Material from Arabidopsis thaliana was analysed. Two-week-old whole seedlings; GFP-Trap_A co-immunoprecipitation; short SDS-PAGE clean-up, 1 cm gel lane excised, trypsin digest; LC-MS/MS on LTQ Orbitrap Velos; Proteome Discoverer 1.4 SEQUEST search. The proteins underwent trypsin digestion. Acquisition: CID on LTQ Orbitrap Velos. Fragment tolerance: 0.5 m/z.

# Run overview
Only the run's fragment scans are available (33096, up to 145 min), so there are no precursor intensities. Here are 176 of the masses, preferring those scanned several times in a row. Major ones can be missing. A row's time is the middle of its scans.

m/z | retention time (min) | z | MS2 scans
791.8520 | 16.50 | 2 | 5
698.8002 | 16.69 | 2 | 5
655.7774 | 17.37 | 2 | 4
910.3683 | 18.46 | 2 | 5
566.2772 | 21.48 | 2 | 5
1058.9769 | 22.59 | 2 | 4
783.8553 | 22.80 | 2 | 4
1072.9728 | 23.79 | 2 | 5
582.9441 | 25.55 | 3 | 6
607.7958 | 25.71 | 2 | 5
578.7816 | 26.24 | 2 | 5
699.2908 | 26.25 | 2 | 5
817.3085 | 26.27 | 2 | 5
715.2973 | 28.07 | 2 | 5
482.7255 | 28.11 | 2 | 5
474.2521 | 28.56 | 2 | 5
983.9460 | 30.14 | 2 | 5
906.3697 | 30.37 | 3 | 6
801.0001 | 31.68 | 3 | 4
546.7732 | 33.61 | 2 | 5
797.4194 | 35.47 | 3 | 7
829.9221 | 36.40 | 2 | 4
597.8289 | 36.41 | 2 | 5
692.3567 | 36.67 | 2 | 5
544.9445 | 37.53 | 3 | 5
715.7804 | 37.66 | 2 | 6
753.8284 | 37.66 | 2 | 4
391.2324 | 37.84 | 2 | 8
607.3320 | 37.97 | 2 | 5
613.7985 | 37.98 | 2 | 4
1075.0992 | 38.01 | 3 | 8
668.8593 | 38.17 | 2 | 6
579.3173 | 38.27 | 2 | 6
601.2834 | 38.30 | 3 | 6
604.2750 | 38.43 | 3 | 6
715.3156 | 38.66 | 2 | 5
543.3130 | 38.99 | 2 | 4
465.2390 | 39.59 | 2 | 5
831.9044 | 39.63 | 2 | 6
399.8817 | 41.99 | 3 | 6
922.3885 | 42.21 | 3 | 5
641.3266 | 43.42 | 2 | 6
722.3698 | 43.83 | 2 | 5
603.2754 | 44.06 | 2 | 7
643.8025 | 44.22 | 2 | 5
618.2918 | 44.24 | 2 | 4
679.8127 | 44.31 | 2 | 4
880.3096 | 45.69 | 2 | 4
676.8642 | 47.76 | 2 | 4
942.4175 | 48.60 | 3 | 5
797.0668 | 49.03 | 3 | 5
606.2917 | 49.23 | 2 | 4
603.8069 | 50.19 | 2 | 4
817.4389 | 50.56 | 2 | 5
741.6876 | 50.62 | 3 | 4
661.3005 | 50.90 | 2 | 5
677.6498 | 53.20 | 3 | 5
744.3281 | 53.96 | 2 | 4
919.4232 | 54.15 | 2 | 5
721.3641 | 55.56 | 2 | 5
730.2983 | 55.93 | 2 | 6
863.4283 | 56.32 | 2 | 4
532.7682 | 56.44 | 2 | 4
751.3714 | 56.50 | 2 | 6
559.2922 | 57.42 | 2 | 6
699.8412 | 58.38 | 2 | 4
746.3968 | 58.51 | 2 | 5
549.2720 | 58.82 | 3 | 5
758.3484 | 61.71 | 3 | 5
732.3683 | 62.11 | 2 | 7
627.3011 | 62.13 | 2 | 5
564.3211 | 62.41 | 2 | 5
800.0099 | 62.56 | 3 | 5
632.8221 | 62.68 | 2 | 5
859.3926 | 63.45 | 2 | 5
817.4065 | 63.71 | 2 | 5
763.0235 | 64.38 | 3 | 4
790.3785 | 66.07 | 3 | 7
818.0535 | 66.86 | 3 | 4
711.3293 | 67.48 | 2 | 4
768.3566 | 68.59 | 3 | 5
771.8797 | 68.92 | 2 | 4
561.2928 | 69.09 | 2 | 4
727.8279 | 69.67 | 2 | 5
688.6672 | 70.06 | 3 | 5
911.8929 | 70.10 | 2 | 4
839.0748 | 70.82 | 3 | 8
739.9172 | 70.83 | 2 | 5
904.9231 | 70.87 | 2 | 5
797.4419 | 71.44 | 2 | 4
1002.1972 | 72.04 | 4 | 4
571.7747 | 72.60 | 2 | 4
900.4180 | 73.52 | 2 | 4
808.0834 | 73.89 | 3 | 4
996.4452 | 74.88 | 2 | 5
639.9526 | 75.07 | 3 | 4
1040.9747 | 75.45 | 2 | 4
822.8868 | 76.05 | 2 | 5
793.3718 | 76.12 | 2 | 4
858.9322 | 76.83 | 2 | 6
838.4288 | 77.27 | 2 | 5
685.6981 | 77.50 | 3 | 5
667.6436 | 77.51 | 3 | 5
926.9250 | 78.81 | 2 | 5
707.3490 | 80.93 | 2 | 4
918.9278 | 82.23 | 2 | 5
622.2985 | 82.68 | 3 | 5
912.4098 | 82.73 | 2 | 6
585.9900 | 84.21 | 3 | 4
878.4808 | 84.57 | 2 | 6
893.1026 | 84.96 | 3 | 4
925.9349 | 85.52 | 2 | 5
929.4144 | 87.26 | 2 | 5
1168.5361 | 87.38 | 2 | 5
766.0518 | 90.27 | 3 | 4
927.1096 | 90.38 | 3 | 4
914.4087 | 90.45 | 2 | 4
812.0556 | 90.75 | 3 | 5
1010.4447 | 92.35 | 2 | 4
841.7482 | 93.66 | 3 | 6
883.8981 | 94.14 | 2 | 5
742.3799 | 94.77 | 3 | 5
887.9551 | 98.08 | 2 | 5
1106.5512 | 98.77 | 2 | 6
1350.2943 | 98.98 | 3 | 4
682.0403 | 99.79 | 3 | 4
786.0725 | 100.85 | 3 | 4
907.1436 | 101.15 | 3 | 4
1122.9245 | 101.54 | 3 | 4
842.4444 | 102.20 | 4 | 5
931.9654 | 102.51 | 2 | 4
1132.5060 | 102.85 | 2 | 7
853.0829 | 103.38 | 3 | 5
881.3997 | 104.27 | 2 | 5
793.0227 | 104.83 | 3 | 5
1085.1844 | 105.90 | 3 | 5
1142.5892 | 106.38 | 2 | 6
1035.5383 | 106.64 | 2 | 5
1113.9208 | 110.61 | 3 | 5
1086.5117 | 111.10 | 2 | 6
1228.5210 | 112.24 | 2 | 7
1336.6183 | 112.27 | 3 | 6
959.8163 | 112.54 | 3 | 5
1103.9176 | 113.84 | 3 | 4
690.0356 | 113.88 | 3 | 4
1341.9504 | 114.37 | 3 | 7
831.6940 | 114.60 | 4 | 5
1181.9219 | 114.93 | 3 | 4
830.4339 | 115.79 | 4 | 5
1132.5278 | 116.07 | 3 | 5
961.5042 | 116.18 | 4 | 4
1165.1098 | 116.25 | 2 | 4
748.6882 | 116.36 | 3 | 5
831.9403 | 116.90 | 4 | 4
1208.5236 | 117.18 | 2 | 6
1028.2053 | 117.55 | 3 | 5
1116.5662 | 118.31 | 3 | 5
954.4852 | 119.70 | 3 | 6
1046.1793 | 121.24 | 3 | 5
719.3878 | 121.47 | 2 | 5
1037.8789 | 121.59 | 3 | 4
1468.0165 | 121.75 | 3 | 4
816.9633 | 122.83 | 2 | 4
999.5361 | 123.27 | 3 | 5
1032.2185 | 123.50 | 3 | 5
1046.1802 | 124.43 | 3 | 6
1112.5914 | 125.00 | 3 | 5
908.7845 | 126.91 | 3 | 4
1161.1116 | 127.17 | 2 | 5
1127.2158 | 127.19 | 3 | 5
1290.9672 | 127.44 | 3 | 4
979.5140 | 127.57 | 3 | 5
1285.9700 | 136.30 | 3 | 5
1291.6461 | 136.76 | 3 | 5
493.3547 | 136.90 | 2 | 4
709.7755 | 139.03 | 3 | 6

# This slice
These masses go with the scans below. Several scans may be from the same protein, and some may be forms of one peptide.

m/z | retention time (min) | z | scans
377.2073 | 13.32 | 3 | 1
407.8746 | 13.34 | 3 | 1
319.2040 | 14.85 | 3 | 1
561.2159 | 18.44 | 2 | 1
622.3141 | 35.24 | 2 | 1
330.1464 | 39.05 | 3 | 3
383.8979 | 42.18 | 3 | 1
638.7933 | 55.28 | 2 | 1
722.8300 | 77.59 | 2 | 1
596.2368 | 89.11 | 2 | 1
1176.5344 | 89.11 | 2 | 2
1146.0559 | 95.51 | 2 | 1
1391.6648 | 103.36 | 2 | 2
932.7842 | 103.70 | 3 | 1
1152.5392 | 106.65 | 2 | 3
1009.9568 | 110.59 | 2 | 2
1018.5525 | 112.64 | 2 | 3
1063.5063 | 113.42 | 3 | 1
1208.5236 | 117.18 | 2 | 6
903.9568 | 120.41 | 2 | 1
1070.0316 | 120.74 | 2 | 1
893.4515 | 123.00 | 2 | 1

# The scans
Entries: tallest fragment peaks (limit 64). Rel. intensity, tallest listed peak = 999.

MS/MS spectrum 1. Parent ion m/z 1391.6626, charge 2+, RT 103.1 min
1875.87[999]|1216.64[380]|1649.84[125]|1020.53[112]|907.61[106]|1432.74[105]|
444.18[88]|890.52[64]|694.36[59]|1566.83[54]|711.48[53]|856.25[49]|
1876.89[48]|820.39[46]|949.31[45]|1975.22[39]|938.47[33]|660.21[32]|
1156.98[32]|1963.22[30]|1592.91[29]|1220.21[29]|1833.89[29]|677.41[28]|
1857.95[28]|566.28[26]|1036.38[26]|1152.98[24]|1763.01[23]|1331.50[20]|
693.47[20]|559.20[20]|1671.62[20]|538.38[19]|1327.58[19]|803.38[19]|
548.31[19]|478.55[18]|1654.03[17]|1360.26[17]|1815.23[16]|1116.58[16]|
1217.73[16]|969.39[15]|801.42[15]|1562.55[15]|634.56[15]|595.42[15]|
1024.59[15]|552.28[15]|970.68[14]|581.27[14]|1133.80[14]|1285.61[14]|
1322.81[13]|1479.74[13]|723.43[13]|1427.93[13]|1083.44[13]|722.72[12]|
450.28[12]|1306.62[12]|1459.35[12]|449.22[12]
Matched peaks:
y4: 444.18
b7-H2O: 693.47
b7-NH3: 694.36
b7: 711.48
y7: 820.39
b9-NH3: 890.52
b9: 907.61
y17++: 938.47
y9: 1020.53
y11: 1216.64
y11 M+1: 1217.73
y13: 1432.74
b15: 1566.83
y14: 1592.91
y15: 1649.84
b17: 1763.01
b18: 1833.89
y17-H2O: 1857.95
y17: 1875.87
y17 M+1: 1876.89
Peptide: GAQQVNLPVPEGC[Carbamidomethyl]TDPVAENFDPTAR
Match probability: 0.99
Other possibilities: none close

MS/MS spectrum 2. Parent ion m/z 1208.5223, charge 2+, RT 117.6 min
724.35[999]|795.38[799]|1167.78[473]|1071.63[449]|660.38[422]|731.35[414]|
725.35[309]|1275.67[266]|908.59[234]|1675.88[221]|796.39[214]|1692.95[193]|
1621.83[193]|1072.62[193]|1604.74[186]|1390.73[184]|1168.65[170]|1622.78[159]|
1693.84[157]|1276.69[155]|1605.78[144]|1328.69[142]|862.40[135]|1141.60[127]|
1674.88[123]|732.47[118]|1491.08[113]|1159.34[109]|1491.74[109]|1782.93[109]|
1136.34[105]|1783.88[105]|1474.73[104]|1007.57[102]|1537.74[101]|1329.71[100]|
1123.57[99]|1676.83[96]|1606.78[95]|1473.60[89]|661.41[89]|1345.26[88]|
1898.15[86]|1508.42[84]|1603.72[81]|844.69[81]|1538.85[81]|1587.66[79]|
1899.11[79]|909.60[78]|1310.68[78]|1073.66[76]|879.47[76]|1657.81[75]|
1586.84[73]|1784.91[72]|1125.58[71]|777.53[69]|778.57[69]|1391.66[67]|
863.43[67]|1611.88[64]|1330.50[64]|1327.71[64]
Matched peaks:
y6: 724.35
y6 M+1: 725.35
b6-NH3: 731.35
b6-NH3 M+1: 732.47
y7-H2O: 777.53
y7: 795.38
y7 M+1: 796.39
b7-NH3: 862.40
b7-NH3 M+1: 863.43
b7: 879.47
y8: 908.59
y8 M+1: 909.60
y9: 1071.63
y9 M+1: 1072.62
b9-H2O: 1123.57
b9: 1141.60
y11: 1275.67
y11 M+1: 1276.69
b11-H2O: 1327.71
b11-NH3: 1328.69
b11-NH3 M+1: 1329.71
y12: 1390.73
y12 M+1: 1391.66
b12-NH3: 1491.74
y13: 1537.74
y13 M+1: 1538.85
b13-H2O: 1603.72
b13-NH3: 1604.74
b13-NH3 M+1: 1605.78
b13: 1621.83
b13 M+1: 1622.78
b14-H2O: 1674.88
b14-NH3: 1675.88
b14-NH3 M+1: 1676.83
b14: 1692.95
b14 M+1: 1693.84
y15: 1782.93
y15 M+1: 1783.88
Peptide: QYNLDNMM[Oxidation]DGFYIAPAFM[Oxidation]DK
Match probability: 0.90
Other possibilities: none close

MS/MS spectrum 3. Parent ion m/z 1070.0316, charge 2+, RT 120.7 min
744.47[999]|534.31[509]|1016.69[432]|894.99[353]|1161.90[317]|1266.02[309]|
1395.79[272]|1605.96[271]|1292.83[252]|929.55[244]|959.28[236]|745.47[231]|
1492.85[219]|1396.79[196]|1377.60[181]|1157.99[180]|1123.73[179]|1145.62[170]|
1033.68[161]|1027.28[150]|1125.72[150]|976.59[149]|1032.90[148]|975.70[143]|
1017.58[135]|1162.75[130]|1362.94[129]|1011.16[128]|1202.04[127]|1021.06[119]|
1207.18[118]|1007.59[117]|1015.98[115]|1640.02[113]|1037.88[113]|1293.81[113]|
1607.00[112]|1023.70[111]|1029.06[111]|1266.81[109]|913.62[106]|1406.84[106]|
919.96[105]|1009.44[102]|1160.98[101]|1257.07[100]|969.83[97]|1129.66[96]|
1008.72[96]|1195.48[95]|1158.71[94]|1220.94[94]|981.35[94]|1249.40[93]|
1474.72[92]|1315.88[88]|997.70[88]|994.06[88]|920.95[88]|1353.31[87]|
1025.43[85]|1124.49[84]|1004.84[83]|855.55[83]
Matched peaks:
y4: 534.31
y6: 744.47
y6 M+1: 745.47
y7-NH3: 855.55
y16++: 913.62
y8: 929.55
b9-H2O: 976.59
y9: 1016.69
y9 M+1: 1017.58
b10: 1123.73
y10: 1145.62
y11: 1292.83
y11 M+1: 1293.81
b13: 1395.79
b13 M+1: 1396.79
b14-H2O or y13-H2O: 1474.72
y13 or b14: 1492.85
b15: 1605.96
b15 M+1: 1607.00
y14: 1640.02
Peptide: ISLGEFSLM[Oxidation]ESGQPLPFDR
Match probability: 0.99
Other possibilities: none close

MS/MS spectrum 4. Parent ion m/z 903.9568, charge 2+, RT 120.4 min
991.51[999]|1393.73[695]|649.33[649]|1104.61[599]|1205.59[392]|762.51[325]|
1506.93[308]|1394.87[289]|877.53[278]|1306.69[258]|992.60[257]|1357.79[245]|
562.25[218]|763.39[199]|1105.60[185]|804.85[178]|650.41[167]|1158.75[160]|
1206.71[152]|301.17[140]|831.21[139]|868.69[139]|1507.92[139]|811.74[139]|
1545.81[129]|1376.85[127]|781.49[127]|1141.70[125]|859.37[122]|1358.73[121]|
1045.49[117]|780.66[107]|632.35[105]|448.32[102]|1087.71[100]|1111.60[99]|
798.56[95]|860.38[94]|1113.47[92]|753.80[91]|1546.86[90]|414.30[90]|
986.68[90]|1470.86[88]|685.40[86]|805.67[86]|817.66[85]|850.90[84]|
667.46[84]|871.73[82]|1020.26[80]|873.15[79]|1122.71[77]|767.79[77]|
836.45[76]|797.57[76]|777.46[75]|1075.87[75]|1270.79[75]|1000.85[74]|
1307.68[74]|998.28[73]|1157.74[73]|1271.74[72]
Matched peaks:
b3: 301.17
b4: 414.30
y3: 448.32
y4: 562.25
y5-NH3: 632.35
y5: 649.33
y5 M+1: 650.41
b7-H2O: 685.40
y6: 762.51
y6 M+1: 763.39
b8-H2O: 798.56
y7-H2O: 859.37
y7: 877.53
y8: 991.51
y8 M+1: 992.60
b10: 1045.49
y9: 1104.61
y9 M+1: 1105.60
b11-NH3: 1141.70
b11: 1158.75
y10: 1205.59
y10 M+1: 1206.71
y11: 1306.69
y11 M+1: 1307.68
y12: 1393.73
y12 M+1: 1394.87
y13: 1506.93
y13 M+1: 1507.92
b14: 1545.81
b14 M+1: 1546.86
Peptide: NSVISTTLNDLSNWSR
Match probability: 0.99
Other possibilities: none close

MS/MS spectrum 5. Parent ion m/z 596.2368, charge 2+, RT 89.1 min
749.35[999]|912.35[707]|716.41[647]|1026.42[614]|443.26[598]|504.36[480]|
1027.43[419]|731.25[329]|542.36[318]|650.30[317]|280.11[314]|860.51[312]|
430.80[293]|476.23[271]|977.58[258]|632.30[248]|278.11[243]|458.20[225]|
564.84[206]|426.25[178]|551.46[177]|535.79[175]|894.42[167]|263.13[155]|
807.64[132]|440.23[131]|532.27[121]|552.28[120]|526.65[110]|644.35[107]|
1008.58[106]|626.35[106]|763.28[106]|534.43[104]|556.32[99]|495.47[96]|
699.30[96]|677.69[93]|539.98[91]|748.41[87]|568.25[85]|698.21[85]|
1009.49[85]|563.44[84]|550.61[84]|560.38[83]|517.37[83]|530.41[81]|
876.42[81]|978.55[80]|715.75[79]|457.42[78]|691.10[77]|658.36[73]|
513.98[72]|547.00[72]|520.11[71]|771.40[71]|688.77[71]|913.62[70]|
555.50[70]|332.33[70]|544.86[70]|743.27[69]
Matched peaks:
y2-NH3: 263.13
y2: 280.11
y3-NH3: 426.25
y3: 443.26
b5-H2O: 458.20
b5: 476.23
y4: 542.36
b6-H2O: 632.30
b6: 650.30
y5-NH3: 699.30
y5: 716.41
b7-H2O: 731.25
b7: 749.35
b8-H2O: 894.42
b8: 912.35
b9: 1026.42
b9 M+1: 1027.43
Peptide: SDDGTC[Propionamide]VYNF
Match probability: 0.90
Other possibilities: none close

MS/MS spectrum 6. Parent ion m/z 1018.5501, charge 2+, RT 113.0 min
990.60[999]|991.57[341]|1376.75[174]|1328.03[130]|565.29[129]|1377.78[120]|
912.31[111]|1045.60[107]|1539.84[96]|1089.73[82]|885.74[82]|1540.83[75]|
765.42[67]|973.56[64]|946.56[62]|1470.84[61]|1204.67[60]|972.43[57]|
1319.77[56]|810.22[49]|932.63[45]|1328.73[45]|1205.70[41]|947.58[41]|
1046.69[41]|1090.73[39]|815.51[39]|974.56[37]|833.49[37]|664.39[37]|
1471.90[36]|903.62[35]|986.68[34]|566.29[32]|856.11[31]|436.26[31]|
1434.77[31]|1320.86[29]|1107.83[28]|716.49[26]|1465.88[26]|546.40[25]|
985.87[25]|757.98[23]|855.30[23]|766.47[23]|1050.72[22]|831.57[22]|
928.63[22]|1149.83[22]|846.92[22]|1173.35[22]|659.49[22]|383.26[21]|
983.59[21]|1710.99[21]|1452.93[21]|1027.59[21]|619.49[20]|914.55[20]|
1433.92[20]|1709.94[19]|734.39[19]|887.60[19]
Matched peaks:
b4-H2O: 383.26
y16++: 912.31
b9-H2O: 928.63
b9: 946.56
b9 M+1: 947.58
y8-H2O: 973.56
b10-H2O: 1027.59
b10: 1045.60
b10 M+1: 1046.69
b14-H2O: 1452.93
b14: 1470.84
b14 M+1: 1471.90
Peptide: IVMGLFGEVVPKTVEN[Deamidated]FR
Match probability: 0.25
Other possibilities: IVMGLFGEVVPKTVENFR at M+1 0.10
A deamidated peptide is hard to tell from a heavier isotope of the unmodified one.

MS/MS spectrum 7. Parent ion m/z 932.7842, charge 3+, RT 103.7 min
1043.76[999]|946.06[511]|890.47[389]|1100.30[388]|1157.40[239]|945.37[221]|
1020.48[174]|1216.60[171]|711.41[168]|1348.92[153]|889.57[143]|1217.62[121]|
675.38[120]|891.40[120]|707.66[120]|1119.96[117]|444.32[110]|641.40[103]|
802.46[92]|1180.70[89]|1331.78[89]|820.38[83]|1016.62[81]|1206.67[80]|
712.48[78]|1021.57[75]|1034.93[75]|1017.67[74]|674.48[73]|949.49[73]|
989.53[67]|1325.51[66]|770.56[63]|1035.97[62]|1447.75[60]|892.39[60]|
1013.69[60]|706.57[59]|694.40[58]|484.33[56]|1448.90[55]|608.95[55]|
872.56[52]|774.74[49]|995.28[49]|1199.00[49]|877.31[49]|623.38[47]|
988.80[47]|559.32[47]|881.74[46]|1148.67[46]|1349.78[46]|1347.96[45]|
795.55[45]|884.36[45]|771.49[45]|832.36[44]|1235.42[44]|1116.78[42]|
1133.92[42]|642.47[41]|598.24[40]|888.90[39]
Matched peaks: none
Peptide: none found

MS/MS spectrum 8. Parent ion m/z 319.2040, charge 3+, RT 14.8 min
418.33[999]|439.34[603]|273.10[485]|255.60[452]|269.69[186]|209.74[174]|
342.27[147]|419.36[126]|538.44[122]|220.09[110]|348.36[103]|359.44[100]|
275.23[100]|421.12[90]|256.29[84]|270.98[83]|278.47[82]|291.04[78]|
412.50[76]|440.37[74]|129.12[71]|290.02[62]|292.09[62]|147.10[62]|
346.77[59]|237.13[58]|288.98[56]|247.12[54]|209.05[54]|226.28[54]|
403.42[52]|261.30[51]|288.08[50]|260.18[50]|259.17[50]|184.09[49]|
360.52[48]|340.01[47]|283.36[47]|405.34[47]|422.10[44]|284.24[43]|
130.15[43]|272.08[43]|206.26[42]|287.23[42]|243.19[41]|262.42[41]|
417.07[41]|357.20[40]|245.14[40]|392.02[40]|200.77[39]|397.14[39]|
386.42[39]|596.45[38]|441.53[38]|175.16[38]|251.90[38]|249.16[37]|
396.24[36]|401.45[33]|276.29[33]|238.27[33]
Matched peaks:
y1: 147.10
y4++: 209.74
b4++: 220.09
y2: 260.18
b5++: 269.69
b3: 342.27
y4: 418.33
y4 M+1: 419.36
b4: 439.34
b4 M+1: 440.37
b5: 538.44
Peptide: NKVPVTGLK
Match probability: 0.99
Other possibilities: none close

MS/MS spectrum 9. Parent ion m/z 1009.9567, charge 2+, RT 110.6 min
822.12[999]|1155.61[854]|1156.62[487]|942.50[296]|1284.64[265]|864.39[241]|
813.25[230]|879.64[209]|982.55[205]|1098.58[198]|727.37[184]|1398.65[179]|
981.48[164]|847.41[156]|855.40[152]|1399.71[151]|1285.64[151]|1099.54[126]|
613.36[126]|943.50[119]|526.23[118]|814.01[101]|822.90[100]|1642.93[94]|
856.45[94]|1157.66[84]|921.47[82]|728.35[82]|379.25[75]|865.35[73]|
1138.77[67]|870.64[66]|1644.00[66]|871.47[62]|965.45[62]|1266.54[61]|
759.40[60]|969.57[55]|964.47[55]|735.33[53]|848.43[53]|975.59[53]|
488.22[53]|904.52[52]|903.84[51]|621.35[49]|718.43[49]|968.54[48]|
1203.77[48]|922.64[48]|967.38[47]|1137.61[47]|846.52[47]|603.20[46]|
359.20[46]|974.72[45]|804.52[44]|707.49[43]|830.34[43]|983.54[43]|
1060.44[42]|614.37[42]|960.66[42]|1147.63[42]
Matched peaks:
b3-H2O: 359.20
y3: 379.25
y4: 526.23
b5-H2O: 603.20
y5: 613.36
y5 M+1: 614.37
b5: 621.35
a6: 707.49
b6-NH3: 718.43
y6: 727.37
y6 M+1: 728.35
b6: 735.33
y15++: 822.12
b7-H2O: 846.52
b7-NH3: 847.41
b7-NH3 M+1: 848.43
y7: 855.40
y7 M+1: 856.45
b7: 864.39
b7 M+1: 865.35
y16++: 879.64
b8-NH3: 904.52
b8: 921.47
b8 M+1: 922.64
y8: 942.50
y8 M+1: 943.50
y9-H2O: 981.48
y9-NH3: 982.55
y9-NH3 M+1: 983.54
b10-NH3: 1060.44
y10: 1098.58
y10 M+1: 1099.54
y11-H2O: 1137.61
b11-NH3: 1147.63
y11: 1155.61
y11 M+1: 1156.62
y12-H2O: 1266.54
y12: 1284.64
y12 M+1: 1285.64
y13: 1398.65
y13 M+1: 1399.71
y15: 1642.93
y15 M+1: 1644.00
Peptide: FNDPFNEGVGSQNSFFGR
Match probability: 0.99
Other possibilities: none close

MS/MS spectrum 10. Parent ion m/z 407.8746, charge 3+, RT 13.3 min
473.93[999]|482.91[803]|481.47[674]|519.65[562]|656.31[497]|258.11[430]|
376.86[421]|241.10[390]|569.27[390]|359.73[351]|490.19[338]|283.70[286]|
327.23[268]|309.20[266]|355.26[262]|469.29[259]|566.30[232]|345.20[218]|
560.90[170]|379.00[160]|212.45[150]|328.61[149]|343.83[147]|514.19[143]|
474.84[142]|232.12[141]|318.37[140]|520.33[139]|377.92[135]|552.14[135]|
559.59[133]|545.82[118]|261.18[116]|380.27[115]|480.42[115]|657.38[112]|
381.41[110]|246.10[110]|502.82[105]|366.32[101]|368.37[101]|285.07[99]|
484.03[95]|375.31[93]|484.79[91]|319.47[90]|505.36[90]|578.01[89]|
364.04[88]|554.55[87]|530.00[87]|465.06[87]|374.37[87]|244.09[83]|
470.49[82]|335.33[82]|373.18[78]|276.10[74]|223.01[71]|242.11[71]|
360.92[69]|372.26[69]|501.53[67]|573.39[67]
Matched peaks:
b2-NH3: 241.10
y2: 246.10
b2: 258.11
b5++: 283.70
a3 or b6++: 327.23
y5++: 328.61
b3: 355.26
y8++: 482.91
y9++: 560.90
b5: 566.30
y4: 569.27
y5: 656.31
y5 M+1: 657.38
Peptide: TRPPNSYC[Carbamidomethyl]VK
Match probability: 0.99
Other possibilities: none close

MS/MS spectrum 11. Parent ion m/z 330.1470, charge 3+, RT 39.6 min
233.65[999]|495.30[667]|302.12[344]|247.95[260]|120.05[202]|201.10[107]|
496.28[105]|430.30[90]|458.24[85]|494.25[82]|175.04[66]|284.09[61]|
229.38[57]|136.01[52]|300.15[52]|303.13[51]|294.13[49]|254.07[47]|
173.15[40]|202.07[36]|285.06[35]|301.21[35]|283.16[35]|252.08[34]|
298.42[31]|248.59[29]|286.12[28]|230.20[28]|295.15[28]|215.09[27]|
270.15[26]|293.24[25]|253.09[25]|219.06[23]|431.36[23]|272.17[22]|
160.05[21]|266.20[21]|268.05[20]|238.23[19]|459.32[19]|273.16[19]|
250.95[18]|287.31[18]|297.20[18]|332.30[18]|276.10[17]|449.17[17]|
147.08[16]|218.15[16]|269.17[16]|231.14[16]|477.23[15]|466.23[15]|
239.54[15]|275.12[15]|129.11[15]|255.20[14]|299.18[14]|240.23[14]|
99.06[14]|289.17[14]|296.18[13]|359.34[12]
Matched peaks:
immonium F: 120.05
y4: 494.25
b4: 495.30
b4 M+1: 496.28
Peptide: SC[Carbamidomethyl]SC[Carbamidomethyl]FLSK
Match probability: 0.70
Other possibilities: none close

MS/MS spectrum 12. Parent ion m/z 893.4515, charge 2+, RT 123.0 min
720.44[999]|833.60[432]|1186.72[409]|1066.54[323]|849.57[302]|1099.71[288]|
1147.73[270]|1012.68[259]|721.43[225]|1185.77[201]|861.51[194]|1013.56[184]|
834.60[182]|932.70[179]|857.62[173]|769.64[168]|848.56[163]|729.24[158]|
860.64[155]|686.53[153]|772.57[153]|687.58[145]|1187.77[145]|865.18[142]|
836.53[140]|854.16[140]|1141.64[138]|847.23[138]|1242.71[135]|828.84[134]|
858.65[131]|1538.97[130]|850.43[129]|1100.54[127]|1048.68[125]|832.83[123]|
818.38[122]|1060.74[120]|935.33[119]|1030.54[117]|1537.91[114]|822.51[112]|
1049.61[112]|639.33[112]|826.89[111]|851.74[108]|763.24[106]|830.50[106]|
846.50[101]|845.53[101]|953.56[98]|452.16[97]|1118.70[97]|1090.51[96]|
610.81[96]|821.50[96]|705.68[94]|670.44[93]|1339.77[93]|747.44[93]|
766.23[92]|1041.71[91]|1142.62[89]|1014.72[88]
Matched peaks:
b5: 639.33
y6: 720.44
y6 M+1: 721.43
y13++: 769.64
y7: 833.60
y7 M+1: 834.60
y8: 932.70
b8: 953.56
y9: 1060.74
b9: 1066.54
y10: 1147.73
y13: 1537.91
y13 M+1: 1538.97
Peptide: TM[Oxidation]WGFSQVLPIDTFK
Match probability: 0.90
Other possibilities: none close

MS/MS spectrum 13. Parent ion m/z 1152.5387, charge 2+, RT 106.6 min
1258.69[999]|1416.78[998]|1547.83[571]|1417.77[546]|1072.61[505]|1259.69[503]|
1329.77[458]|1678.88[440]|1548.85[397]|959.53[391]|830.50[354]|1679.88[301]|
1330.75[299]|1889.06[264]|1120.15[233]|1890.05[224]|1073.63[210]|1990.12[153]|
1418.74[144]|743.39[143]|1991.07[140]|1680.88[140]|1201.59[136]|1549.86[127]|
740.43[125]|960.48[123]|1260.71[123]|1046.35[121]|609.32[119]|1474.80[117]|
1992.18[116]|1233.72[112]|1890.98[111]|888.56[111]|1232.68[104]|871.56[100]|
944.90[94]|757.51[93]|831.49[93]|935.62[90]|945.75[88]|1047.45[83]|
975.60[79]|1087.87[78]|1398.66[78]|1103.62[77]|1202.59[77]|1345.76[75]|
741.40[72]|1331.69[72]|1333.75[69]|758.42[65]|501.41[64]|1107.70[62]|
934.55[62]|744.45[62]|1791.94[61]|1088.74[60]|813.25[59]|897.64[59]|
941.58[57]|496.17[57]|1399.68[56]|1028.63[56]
Matched peaks:
y5: 501.41
b6-NH3: 609.32
b7-NH3: 740.43
b7-NH3 M+1: 741.40
y8: 743.39
y8 M+1: 744.45
b7: 757.51
y9: 830.50
y9 M+1: 831.49
b8-NH3: 871.56
b8: 888.56
y10-H2O: 941.58
y19++: 944.90
y10: 959.53
y10 M+1: 960.48
b9: 975.60
b10-H2O: 1028.63
y11: 1072.61
y11 M+1: 1073.63
b11: 1103.62
y12: 1201.59
y12 M+1: 1202.59
b12: 1232.68
y13: 1258.69
y13 M+1: 1259.69
y14: 1329.77
y14 M+1: 1330.75
b13: 1345.76
y15-H2O: 1398.66
y15: 1416.78
y15 M+1: 1417.77
b14: 1474.80
y16: 1547.83
y16 M+1: 1548.85
y17: 1678.88
y17 M+1: 1679.88
y18: 1791.94
y19: 1889.06
y19 M+1: 1890.05
Peptide: MGINPIMMSAGELESGNAGEPAK
Match probability: 0.99
Other possibilities: none close

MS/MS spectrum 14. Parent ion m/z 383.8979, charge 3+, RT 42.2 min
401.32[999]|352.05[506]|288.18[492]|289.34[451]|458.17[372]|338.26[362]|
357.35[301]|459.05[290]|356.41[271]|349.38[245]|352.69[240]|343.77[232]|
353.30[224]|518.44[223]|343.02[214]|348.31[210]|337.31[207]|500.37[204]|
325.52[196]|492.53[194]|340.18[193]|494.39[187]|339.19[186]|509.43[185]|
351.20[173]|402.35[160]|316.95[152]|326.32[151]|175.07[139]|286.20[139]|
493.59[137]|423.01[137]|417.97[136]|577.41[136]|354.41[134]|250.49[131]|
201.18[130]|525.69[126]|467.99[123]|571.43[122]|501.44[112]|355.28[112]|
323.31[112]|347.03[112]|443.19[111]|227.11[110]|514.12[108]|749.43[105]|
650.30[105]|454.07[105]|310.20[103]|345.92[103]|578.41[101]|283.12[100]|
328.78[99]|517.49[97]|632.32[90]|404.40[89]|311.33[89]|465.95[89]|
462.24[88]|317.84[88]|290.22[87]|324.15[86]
Matched peaks:
y1: 175.07
y2: 288.18
y3: 401.32
y3 M+1: 402.35
y8++: 467.99
y4: 500.37
y9++: 518.44
b6: 650.30
b7: 749.43
Peptide: NTHVPTVILR
Match probability: 0.99
Other possibilities: none close

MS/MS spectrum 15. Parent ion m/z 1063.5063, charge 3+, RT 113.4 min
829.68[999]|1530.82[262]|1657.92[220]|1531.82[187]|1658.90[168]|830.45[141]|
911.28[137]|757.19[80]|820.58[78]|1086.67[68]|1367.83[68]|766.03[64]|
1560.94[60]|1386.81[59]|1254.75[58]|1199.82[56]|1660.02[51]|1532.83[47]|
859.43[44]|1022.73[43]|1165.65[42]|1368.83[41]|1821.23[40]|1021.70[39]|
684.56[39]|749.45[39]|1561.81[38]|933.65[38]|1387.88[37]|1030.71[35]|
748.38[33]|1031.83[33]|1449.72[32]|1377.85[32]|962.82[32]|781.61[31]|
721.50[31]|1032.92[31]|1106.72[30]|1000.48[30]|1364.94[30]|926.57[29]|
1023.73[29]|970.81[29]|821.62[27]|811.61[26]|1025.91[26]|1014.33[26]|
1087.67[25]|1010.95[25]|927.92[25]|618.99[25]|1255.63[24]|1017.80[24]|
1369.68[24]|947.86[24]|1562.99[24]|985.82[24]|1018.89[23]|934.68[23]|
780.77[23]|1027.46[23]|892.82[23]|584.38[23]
Matched peaks:
y15++: 829.68
y7: 859.43
y16++: 911.28
b21++: 1165.65
y24++: 1377.85
y14: 1560.94
y14 M+1: 1561.81
y15: 1657.92
y15 M+1: 1658.90
Peptide: SPHIGN[Deamidated]YDQELLYPPSSTSEISTETFFK
Match probability: 0.40
Other possibilities: SPHIGNYDQ[Deamidated]ELLYPPSSTSEISTETFFK 0.20
The peaks do not settle the modification site.

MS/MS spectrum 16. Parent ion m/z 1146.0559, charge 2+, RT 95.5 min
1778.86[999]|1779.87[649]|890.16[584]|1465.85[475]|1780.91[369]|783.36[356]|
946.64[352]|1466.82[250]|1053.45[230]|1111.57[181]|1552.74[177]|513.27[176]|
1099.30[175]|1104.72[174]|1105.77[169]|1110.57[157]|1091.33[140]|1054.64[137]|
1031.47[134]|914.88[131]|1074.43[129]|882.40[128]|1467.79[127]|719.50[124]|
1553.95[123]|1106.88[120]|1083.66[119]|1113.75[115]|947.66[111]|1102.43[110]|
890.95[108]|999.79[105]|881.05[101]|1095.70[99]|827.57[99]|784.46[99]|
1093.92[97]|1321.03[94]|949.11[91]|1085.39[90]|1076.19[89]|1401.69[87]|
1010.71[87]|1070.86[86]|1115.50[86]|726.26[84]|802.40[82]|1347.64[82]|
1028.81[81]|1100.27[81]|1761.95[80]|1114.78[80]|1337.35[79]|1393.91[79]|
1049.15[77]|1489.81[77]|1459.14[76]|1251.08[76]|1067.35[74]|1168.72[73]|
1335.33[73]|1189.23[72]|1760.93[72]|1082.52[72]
Matched peaks:
b5: 513.27
y5: 726.26
y6: 783.36
y6 M+1: 784.46
y16-H2O++: 881.05
y7: 882.40
y16++: 890.16
y17++: 946.64
y18++: 1010.71
y9: 1053.45
y9 M+1: 1054.64
y20++: 1102.43
y13: 1465.85
y13 M+1: 1466.82
y14: 1552.74
y16-H2O: 1760.93
y16-H2O M+1: 1761.95
y16: 1778.86
y16 M+1: 1779.87
Peptide: SAIQLPESPAEDGNVGQM[Oxidation]LYR
Match probability: 0.99
Other possibilities: none close

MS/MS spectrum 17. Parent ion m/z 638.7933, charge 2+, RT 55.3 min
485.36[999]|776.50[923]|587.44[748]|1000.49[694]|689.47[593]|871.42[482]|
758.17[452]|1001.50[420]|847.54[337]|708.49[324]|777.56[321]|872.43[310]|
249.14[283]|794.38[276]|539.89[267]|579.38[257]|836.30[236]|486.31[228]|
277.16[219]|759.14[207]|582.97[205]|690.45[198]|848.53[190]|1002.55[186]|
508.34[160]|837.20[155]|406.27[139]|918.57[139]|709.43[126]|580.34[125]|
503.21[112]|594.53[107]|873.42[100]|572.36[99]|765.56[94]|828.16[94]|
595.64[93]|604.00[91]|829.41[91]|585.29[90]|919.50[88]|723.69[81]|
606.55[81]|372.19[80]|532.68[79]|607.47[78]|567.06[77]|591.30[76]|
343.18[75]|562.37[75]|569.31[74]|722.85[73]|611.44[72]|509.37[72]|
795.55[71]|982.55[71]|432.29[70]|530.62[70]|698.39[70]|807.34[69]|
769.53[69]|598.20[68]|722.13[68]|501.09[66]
Matched peaks:
a2: 249.14
b2 or y2-NH3: 277.16
b3: 406.27
y4: 508.34
y4 M+1: 509.37
y5-NH3: 562.37
b4: 569.31
y5: 579.38
y5 M+1: 580.34
b5: 698.39
y6: 708.49
y6 M+1: 709.43
b6: 769.53
y7: 871.42
y7 M+1: 872.43
y8-H2O: 982.55
y8: 1000.49
y8 M+1: 1001.50
Peptide: YLEYEADVM[Oxidation]K
Match probability: 0.99
Other possibilities: none close

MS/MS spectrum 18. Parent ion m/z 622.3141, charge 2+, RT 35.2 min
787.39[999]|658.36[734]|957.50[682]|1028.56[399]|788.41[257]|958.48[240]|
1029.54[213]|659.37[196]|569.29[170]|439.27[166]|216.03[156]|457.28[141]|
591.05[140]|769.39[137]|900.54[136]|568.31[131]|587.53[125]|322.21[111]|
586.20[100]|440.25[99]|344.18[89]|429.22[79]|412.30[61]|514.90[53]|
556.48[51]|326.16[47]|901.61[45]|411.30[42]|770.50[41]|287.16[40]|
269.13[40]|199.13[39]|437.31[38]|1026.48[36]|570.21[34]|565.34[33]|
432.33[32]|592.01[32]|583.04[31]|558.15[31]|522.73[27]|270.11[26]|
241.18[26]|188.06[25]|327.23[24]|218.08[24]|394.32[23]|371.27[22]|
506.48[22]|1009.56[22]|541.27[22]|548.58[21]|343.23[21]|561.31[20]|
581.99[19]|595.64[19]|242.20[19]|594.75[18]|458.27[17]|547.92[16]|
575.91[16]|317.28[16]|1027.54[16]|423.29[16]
Matched peaks:
a2: 188.06
b2-NH3: 199.13
b2: 216.03
y2: 218.08
b3-H2O: 269.13
b3: 287.16
y3: 317.28
b4-H2O: 326.16
b4: 344.18
y7++: 394.32
a5: 429.22
y4: 432.33
b5-H2O: 439.27
b5: 457.28
b5 M+1: 458.27
y10++: 514.90
y5: 561.31
y11++: 565.34
b6-H2O: 568.31
b6-NH3: 569.29
b6-NH3 M+1: 570.21
b6: 586.20
y6: 658.36
y6 M+1: 659.37
y7-H2O: 769.39
y7-H2O M+1: 770.50
y7: 787.39
y7 M+1: 788.41
y8: 900.54
y8 M+1: 901.61
y9: 957.50
y9 M+1: 958.48
b10-NH3: 1009.56
b10: 1026.48
b10 M+1: 1027.54
y10: 1028.56
y10 M+1: 1029.54
Peptide: NTAGIEPEDVAK
Match probability: 0.99
Other possibilities: none close

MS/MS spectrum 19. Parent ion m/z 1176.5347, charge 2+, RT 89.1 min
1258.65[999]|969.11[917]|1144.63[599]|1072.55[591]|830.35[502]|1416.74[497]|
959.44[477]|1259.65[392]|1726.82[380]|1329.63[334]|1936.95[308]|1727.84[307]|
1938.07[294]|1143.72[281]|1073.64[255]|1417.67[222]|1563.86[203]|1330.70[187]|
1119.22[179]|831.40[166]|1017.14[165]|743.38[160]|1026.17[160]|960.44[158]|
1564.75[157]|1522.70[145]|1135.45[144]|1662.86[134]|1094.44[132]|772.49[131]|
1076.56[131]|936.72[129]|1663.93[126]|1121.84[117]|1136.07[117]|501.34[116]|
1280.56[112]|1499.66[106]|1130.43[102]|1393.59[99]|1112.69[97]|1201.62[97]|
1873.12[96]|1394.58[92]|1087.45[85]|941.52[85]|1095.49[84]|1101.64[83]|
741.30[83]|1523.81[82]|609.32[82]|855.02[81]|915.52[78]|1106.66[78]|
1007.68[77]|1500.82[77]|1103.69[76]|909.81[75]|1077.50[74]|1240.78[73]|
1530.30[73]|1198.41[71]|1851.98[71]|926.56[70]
Relative to scan 13, this peptide measures about 47.99 Da heavier. Recurring here: that scan's y8, y9, y10, y11, y12, y13, y14 and y15. Shifted by that mass: scan 13's b12 to 1280.56, b13 to 1393.59, b14 to 1522.70, y17 to 1726.82, y19 to 1936.95.
Matched peaks:
y5: 501.34
b6-NH3: 609.32
y8: 743.38
b7-NH3: 772.49
y9: 830.35
y9 M+1: 831.40
y17-H2O++: 855.02
y10-H2O: 941.52
y10: 959.44
y10 M+1: 960.44
y19++: 969.11
y20-H2O++: 1017.14
y20++: 1026.17
y11: 1072.55
y11 M+1: 1073.64
b10-H2O: 1076.56
b10: 1094.44
b10 M+1: 1095.49
y12: 1201.62
y13-H2O: 1240.78
y13: 1258.65
y13 M+1: 1259.65
b12: 1280.56
y14: 1329.63
y14 M+1: 1330.70
b13: 1393.59
b13 M+1: 1394.58
y15: 1416.74
y15 M+1: 1417.67
b14: 1522.70
b14 M+1: 1523.81
y16: 1563.86
y16 M+1: 1564.75
y17: 1726.82
y17 M+1: 1727.84
b18: 1851.98
y19: 1936.95
y19 M+1: 1938.07
Peptide: MGINPIM[Dioxidation]M[Oxidation]SAGELESGNAGEPAK
Match probability: 0.90
Other possibilities: none close

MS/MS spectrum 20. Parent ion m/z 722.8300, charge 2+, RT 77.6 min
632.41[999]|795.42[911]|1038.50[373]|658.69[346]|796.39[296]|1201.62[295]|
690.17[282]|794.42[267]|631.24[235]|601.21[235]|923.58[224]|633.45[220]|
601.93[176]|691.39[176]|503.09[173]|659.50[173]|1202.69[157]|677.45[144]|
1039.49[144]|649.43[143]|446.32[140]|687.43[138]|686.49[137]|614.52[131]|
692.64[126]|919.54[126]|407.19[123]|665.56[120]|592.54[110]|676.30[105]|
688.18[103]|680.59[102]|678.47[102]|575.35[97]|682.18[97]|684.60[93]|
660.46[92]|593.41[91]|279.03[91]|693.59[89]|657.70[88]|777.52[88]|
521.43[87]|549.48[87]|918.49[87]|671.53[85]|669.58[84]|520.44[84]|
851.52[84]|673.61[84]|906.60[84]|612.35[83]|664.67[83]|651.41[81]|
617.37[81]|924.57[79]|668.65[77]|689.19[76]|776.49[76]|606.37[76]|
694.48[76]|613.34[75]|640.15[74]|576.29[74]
Matched peaks:
y4: 446.32
b4: 521.43
y5: 575.35
y6: 632.41
y6 M+1: 633.45
b5: 649.43
b6-H2O: 794.42
y7: 795.42
y7 M+1: 796.39
b7-H2O: 851.52
y8: 923.58
y8 M+1: 924.57
y9: 1038.50
y9 M+1: 1039.49
y10: 1201.62
y10 M+1: 1202.69
Peptide: EIYDQYGEDALK at M+1
Match probability: 0.35
Other possibilities: EIYDQ[Deamidated]YGEDALK 0.30
A deamidated peptide is hard to tell from a heavier isotope of the unmodified one.

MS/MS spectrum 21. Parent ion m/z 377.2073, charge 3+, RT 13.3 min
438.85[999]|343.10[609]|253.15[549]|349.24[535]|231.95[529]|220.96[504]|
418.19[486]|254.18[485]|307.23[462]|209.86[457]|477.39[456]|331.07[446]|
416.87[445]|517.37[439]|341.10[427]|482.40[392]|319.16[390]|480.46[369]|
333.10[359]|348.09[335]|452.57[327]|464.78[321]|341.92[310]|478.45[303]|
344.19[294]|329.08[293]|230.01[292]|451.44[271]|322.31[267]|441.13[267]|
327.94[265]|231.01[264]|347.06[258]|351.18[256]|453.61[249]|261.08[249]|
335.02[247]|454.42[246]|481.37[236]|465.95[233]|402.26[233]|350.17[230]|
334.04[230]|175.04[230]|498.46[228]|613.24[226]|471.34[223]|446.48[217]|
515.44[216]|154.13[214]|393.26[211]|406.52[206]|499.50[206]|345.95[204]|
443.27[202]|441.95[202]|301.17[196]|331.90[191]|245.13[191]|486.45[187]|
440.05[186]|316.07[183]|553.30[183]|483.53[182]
Matched peaks:
b5++: 307.23
y3: 319.16
y6++: 333.10
a3: 341.10
b3-H2O: 351.18
b7++: 406.52
y4: 418.19
y8++: 438.85
y5: 517.37
b5: 613.24
Peptide: RPDPM[Oxidation]VVATK
Match probability: 0.90
Other possibilities: none close

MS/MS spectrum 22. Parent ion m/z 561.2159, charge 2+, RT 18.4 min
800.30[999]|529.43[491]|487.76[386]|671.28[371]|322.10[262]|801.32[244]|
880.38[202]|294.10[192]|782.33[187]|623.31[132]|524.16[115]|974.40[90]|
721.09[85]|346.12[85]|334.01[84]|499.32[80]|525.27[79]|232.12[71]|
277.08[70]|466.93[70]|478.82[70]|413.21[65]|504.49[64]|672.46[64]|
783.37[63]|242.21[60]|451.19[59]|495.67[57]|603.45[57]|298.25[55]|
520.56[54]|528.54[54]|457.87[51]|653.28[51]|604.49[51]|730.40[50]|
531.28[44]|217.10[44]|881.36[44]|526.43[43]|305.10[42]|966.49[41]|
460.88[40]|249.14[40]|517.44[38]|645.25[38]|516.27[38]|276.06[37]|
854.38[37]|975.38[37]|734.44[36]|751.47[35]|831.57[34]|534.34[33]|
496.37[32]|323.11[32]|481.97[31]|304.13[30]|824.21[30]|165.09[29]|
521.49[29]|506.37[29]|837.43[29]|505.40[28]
Matched peaks:
a2: 294.10
y3: 298.25
b2-H2O: 304.13
b2: 322.10
y4: 413.21
b3: 451.19
y8++: 487.76
y5-H2O: 524.16
y6-H2O: 653.28
y6: 671.28
y6 M+1: 672.46
y7-H2O: 782.33
y7-H2O M+1: 783.37
y7: 800.30
y7 M+1: 801.32
b6: 824.21
b8: 966.49
y8: 974.40
y8 M+1: 975.38
Peptide: FC[Propionamide]EEEDAAH
Match probability: 0.90
Other possibilities: none close

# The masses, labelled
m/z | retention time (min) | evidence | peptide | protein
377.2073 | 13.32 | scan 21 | RPDPM[Oxidation]VVATK | DOX1
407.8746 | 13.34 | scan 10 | TRPPNSYC[Carbamidomethyl]VK | MATH domain-containing protein (A0A654EPE4)
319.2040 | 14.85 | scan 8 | NKVPVTGLK | GSH1
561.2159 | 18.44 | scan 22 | FC[Propionamide]EEEDAAH | GDH3 (or a close relative)
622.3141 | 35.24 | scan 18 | NTAGIEPEDVAK | GLDP1 (or a close relative)
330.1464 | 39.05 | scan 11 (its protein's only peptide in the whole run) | SC[Carbamidomethyl]SC[Carbamidomethyl]FLSK (uncertain) | Myelin transcription factor-like protein (A0A1P8AZN4), if the peptide is right (rests on one peptide)
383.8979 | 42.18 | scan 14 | NTHVPTVILR | GLDP1
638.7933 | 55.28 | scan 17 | YLEYEADVM[Oxidation]K | At2g33220 (or a close relative)
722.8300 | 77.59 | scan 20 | EIYDQYGEDALK at M+1 (only a guess) | ATJ3 (or a close relative), if the peptide is right
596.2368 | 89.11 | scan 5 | SDDGTC[Propionamide]VYNF | RCA
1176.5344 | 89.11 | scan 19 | MGINPIM[Dioxidation]M[Oxidation]SAGELESGNAGEPAK | RCA
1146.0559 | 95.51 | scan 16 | SAIQLPESPAEDGNVGQM[Oxidation]LYR | hypothetical protein (A0A178W824)
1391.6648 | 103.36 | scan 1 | GAQQVNLPVPEGC[Carbamidomethyl]TDPVAENFDPTAR | RCA
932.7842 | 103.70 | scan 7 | unknown | -
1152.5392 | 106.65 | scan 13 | MGINPIMMSAGELESGNAGEPAK | RCA
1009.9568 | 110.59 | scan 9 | FNDPFNEGVGSQNSFFGR | DOX1
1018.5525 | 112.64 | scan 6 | IVMGLFGEVVPKTVEN[Deamidated]FR (only a guess) | CYP20-3, if the peptide is right
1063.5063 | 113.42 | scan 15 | SPHIGN[Deamidated]YDQELLYPPSSTSEISTETFFK (only a guess) | ndhK, if the peptide is right
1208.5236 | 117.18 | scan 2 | QYNLDNMM[Oxidation]DGFYIAPAFM[Oxidation]DK | RCA
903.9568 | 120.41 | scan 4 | NSVISTTLNDLSNWSR | ndhK
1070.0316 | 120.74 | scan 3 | ISLGEFSLM[Oxidation]ESGQPLPFDR | At2g37500
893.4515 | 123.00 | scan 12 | TM[Oxidation]WGFSQVLPIDTFK | MATH domain-containing protein (A0A384KW99)

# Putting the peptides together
- Scans 1, 2, 5, 13 and 19: 4 peptides of Ribulose bisphosphate carboxylase/oxygenase activase, chloroplastic (RCA, P10896). These scans cover residues 121-140, 182-204 and 439-474 of its 474 residues.
- Scans 9 and 21: 2 peptides of Alpha-dioxygenase 1 (DOX1, Q9SGH6). These scans cover residues 97-114 and 127-136 of its 639 residues.
- Scans 14 and 18: 2 peptides of Glycine dehydrogenase (decarboxylating) 1, mitochondrial (GLDP1, Q94B78). These scans cover residues 158-167 and 895-906 of its 1037 residues. 1 of the peptides could also come from a close relative.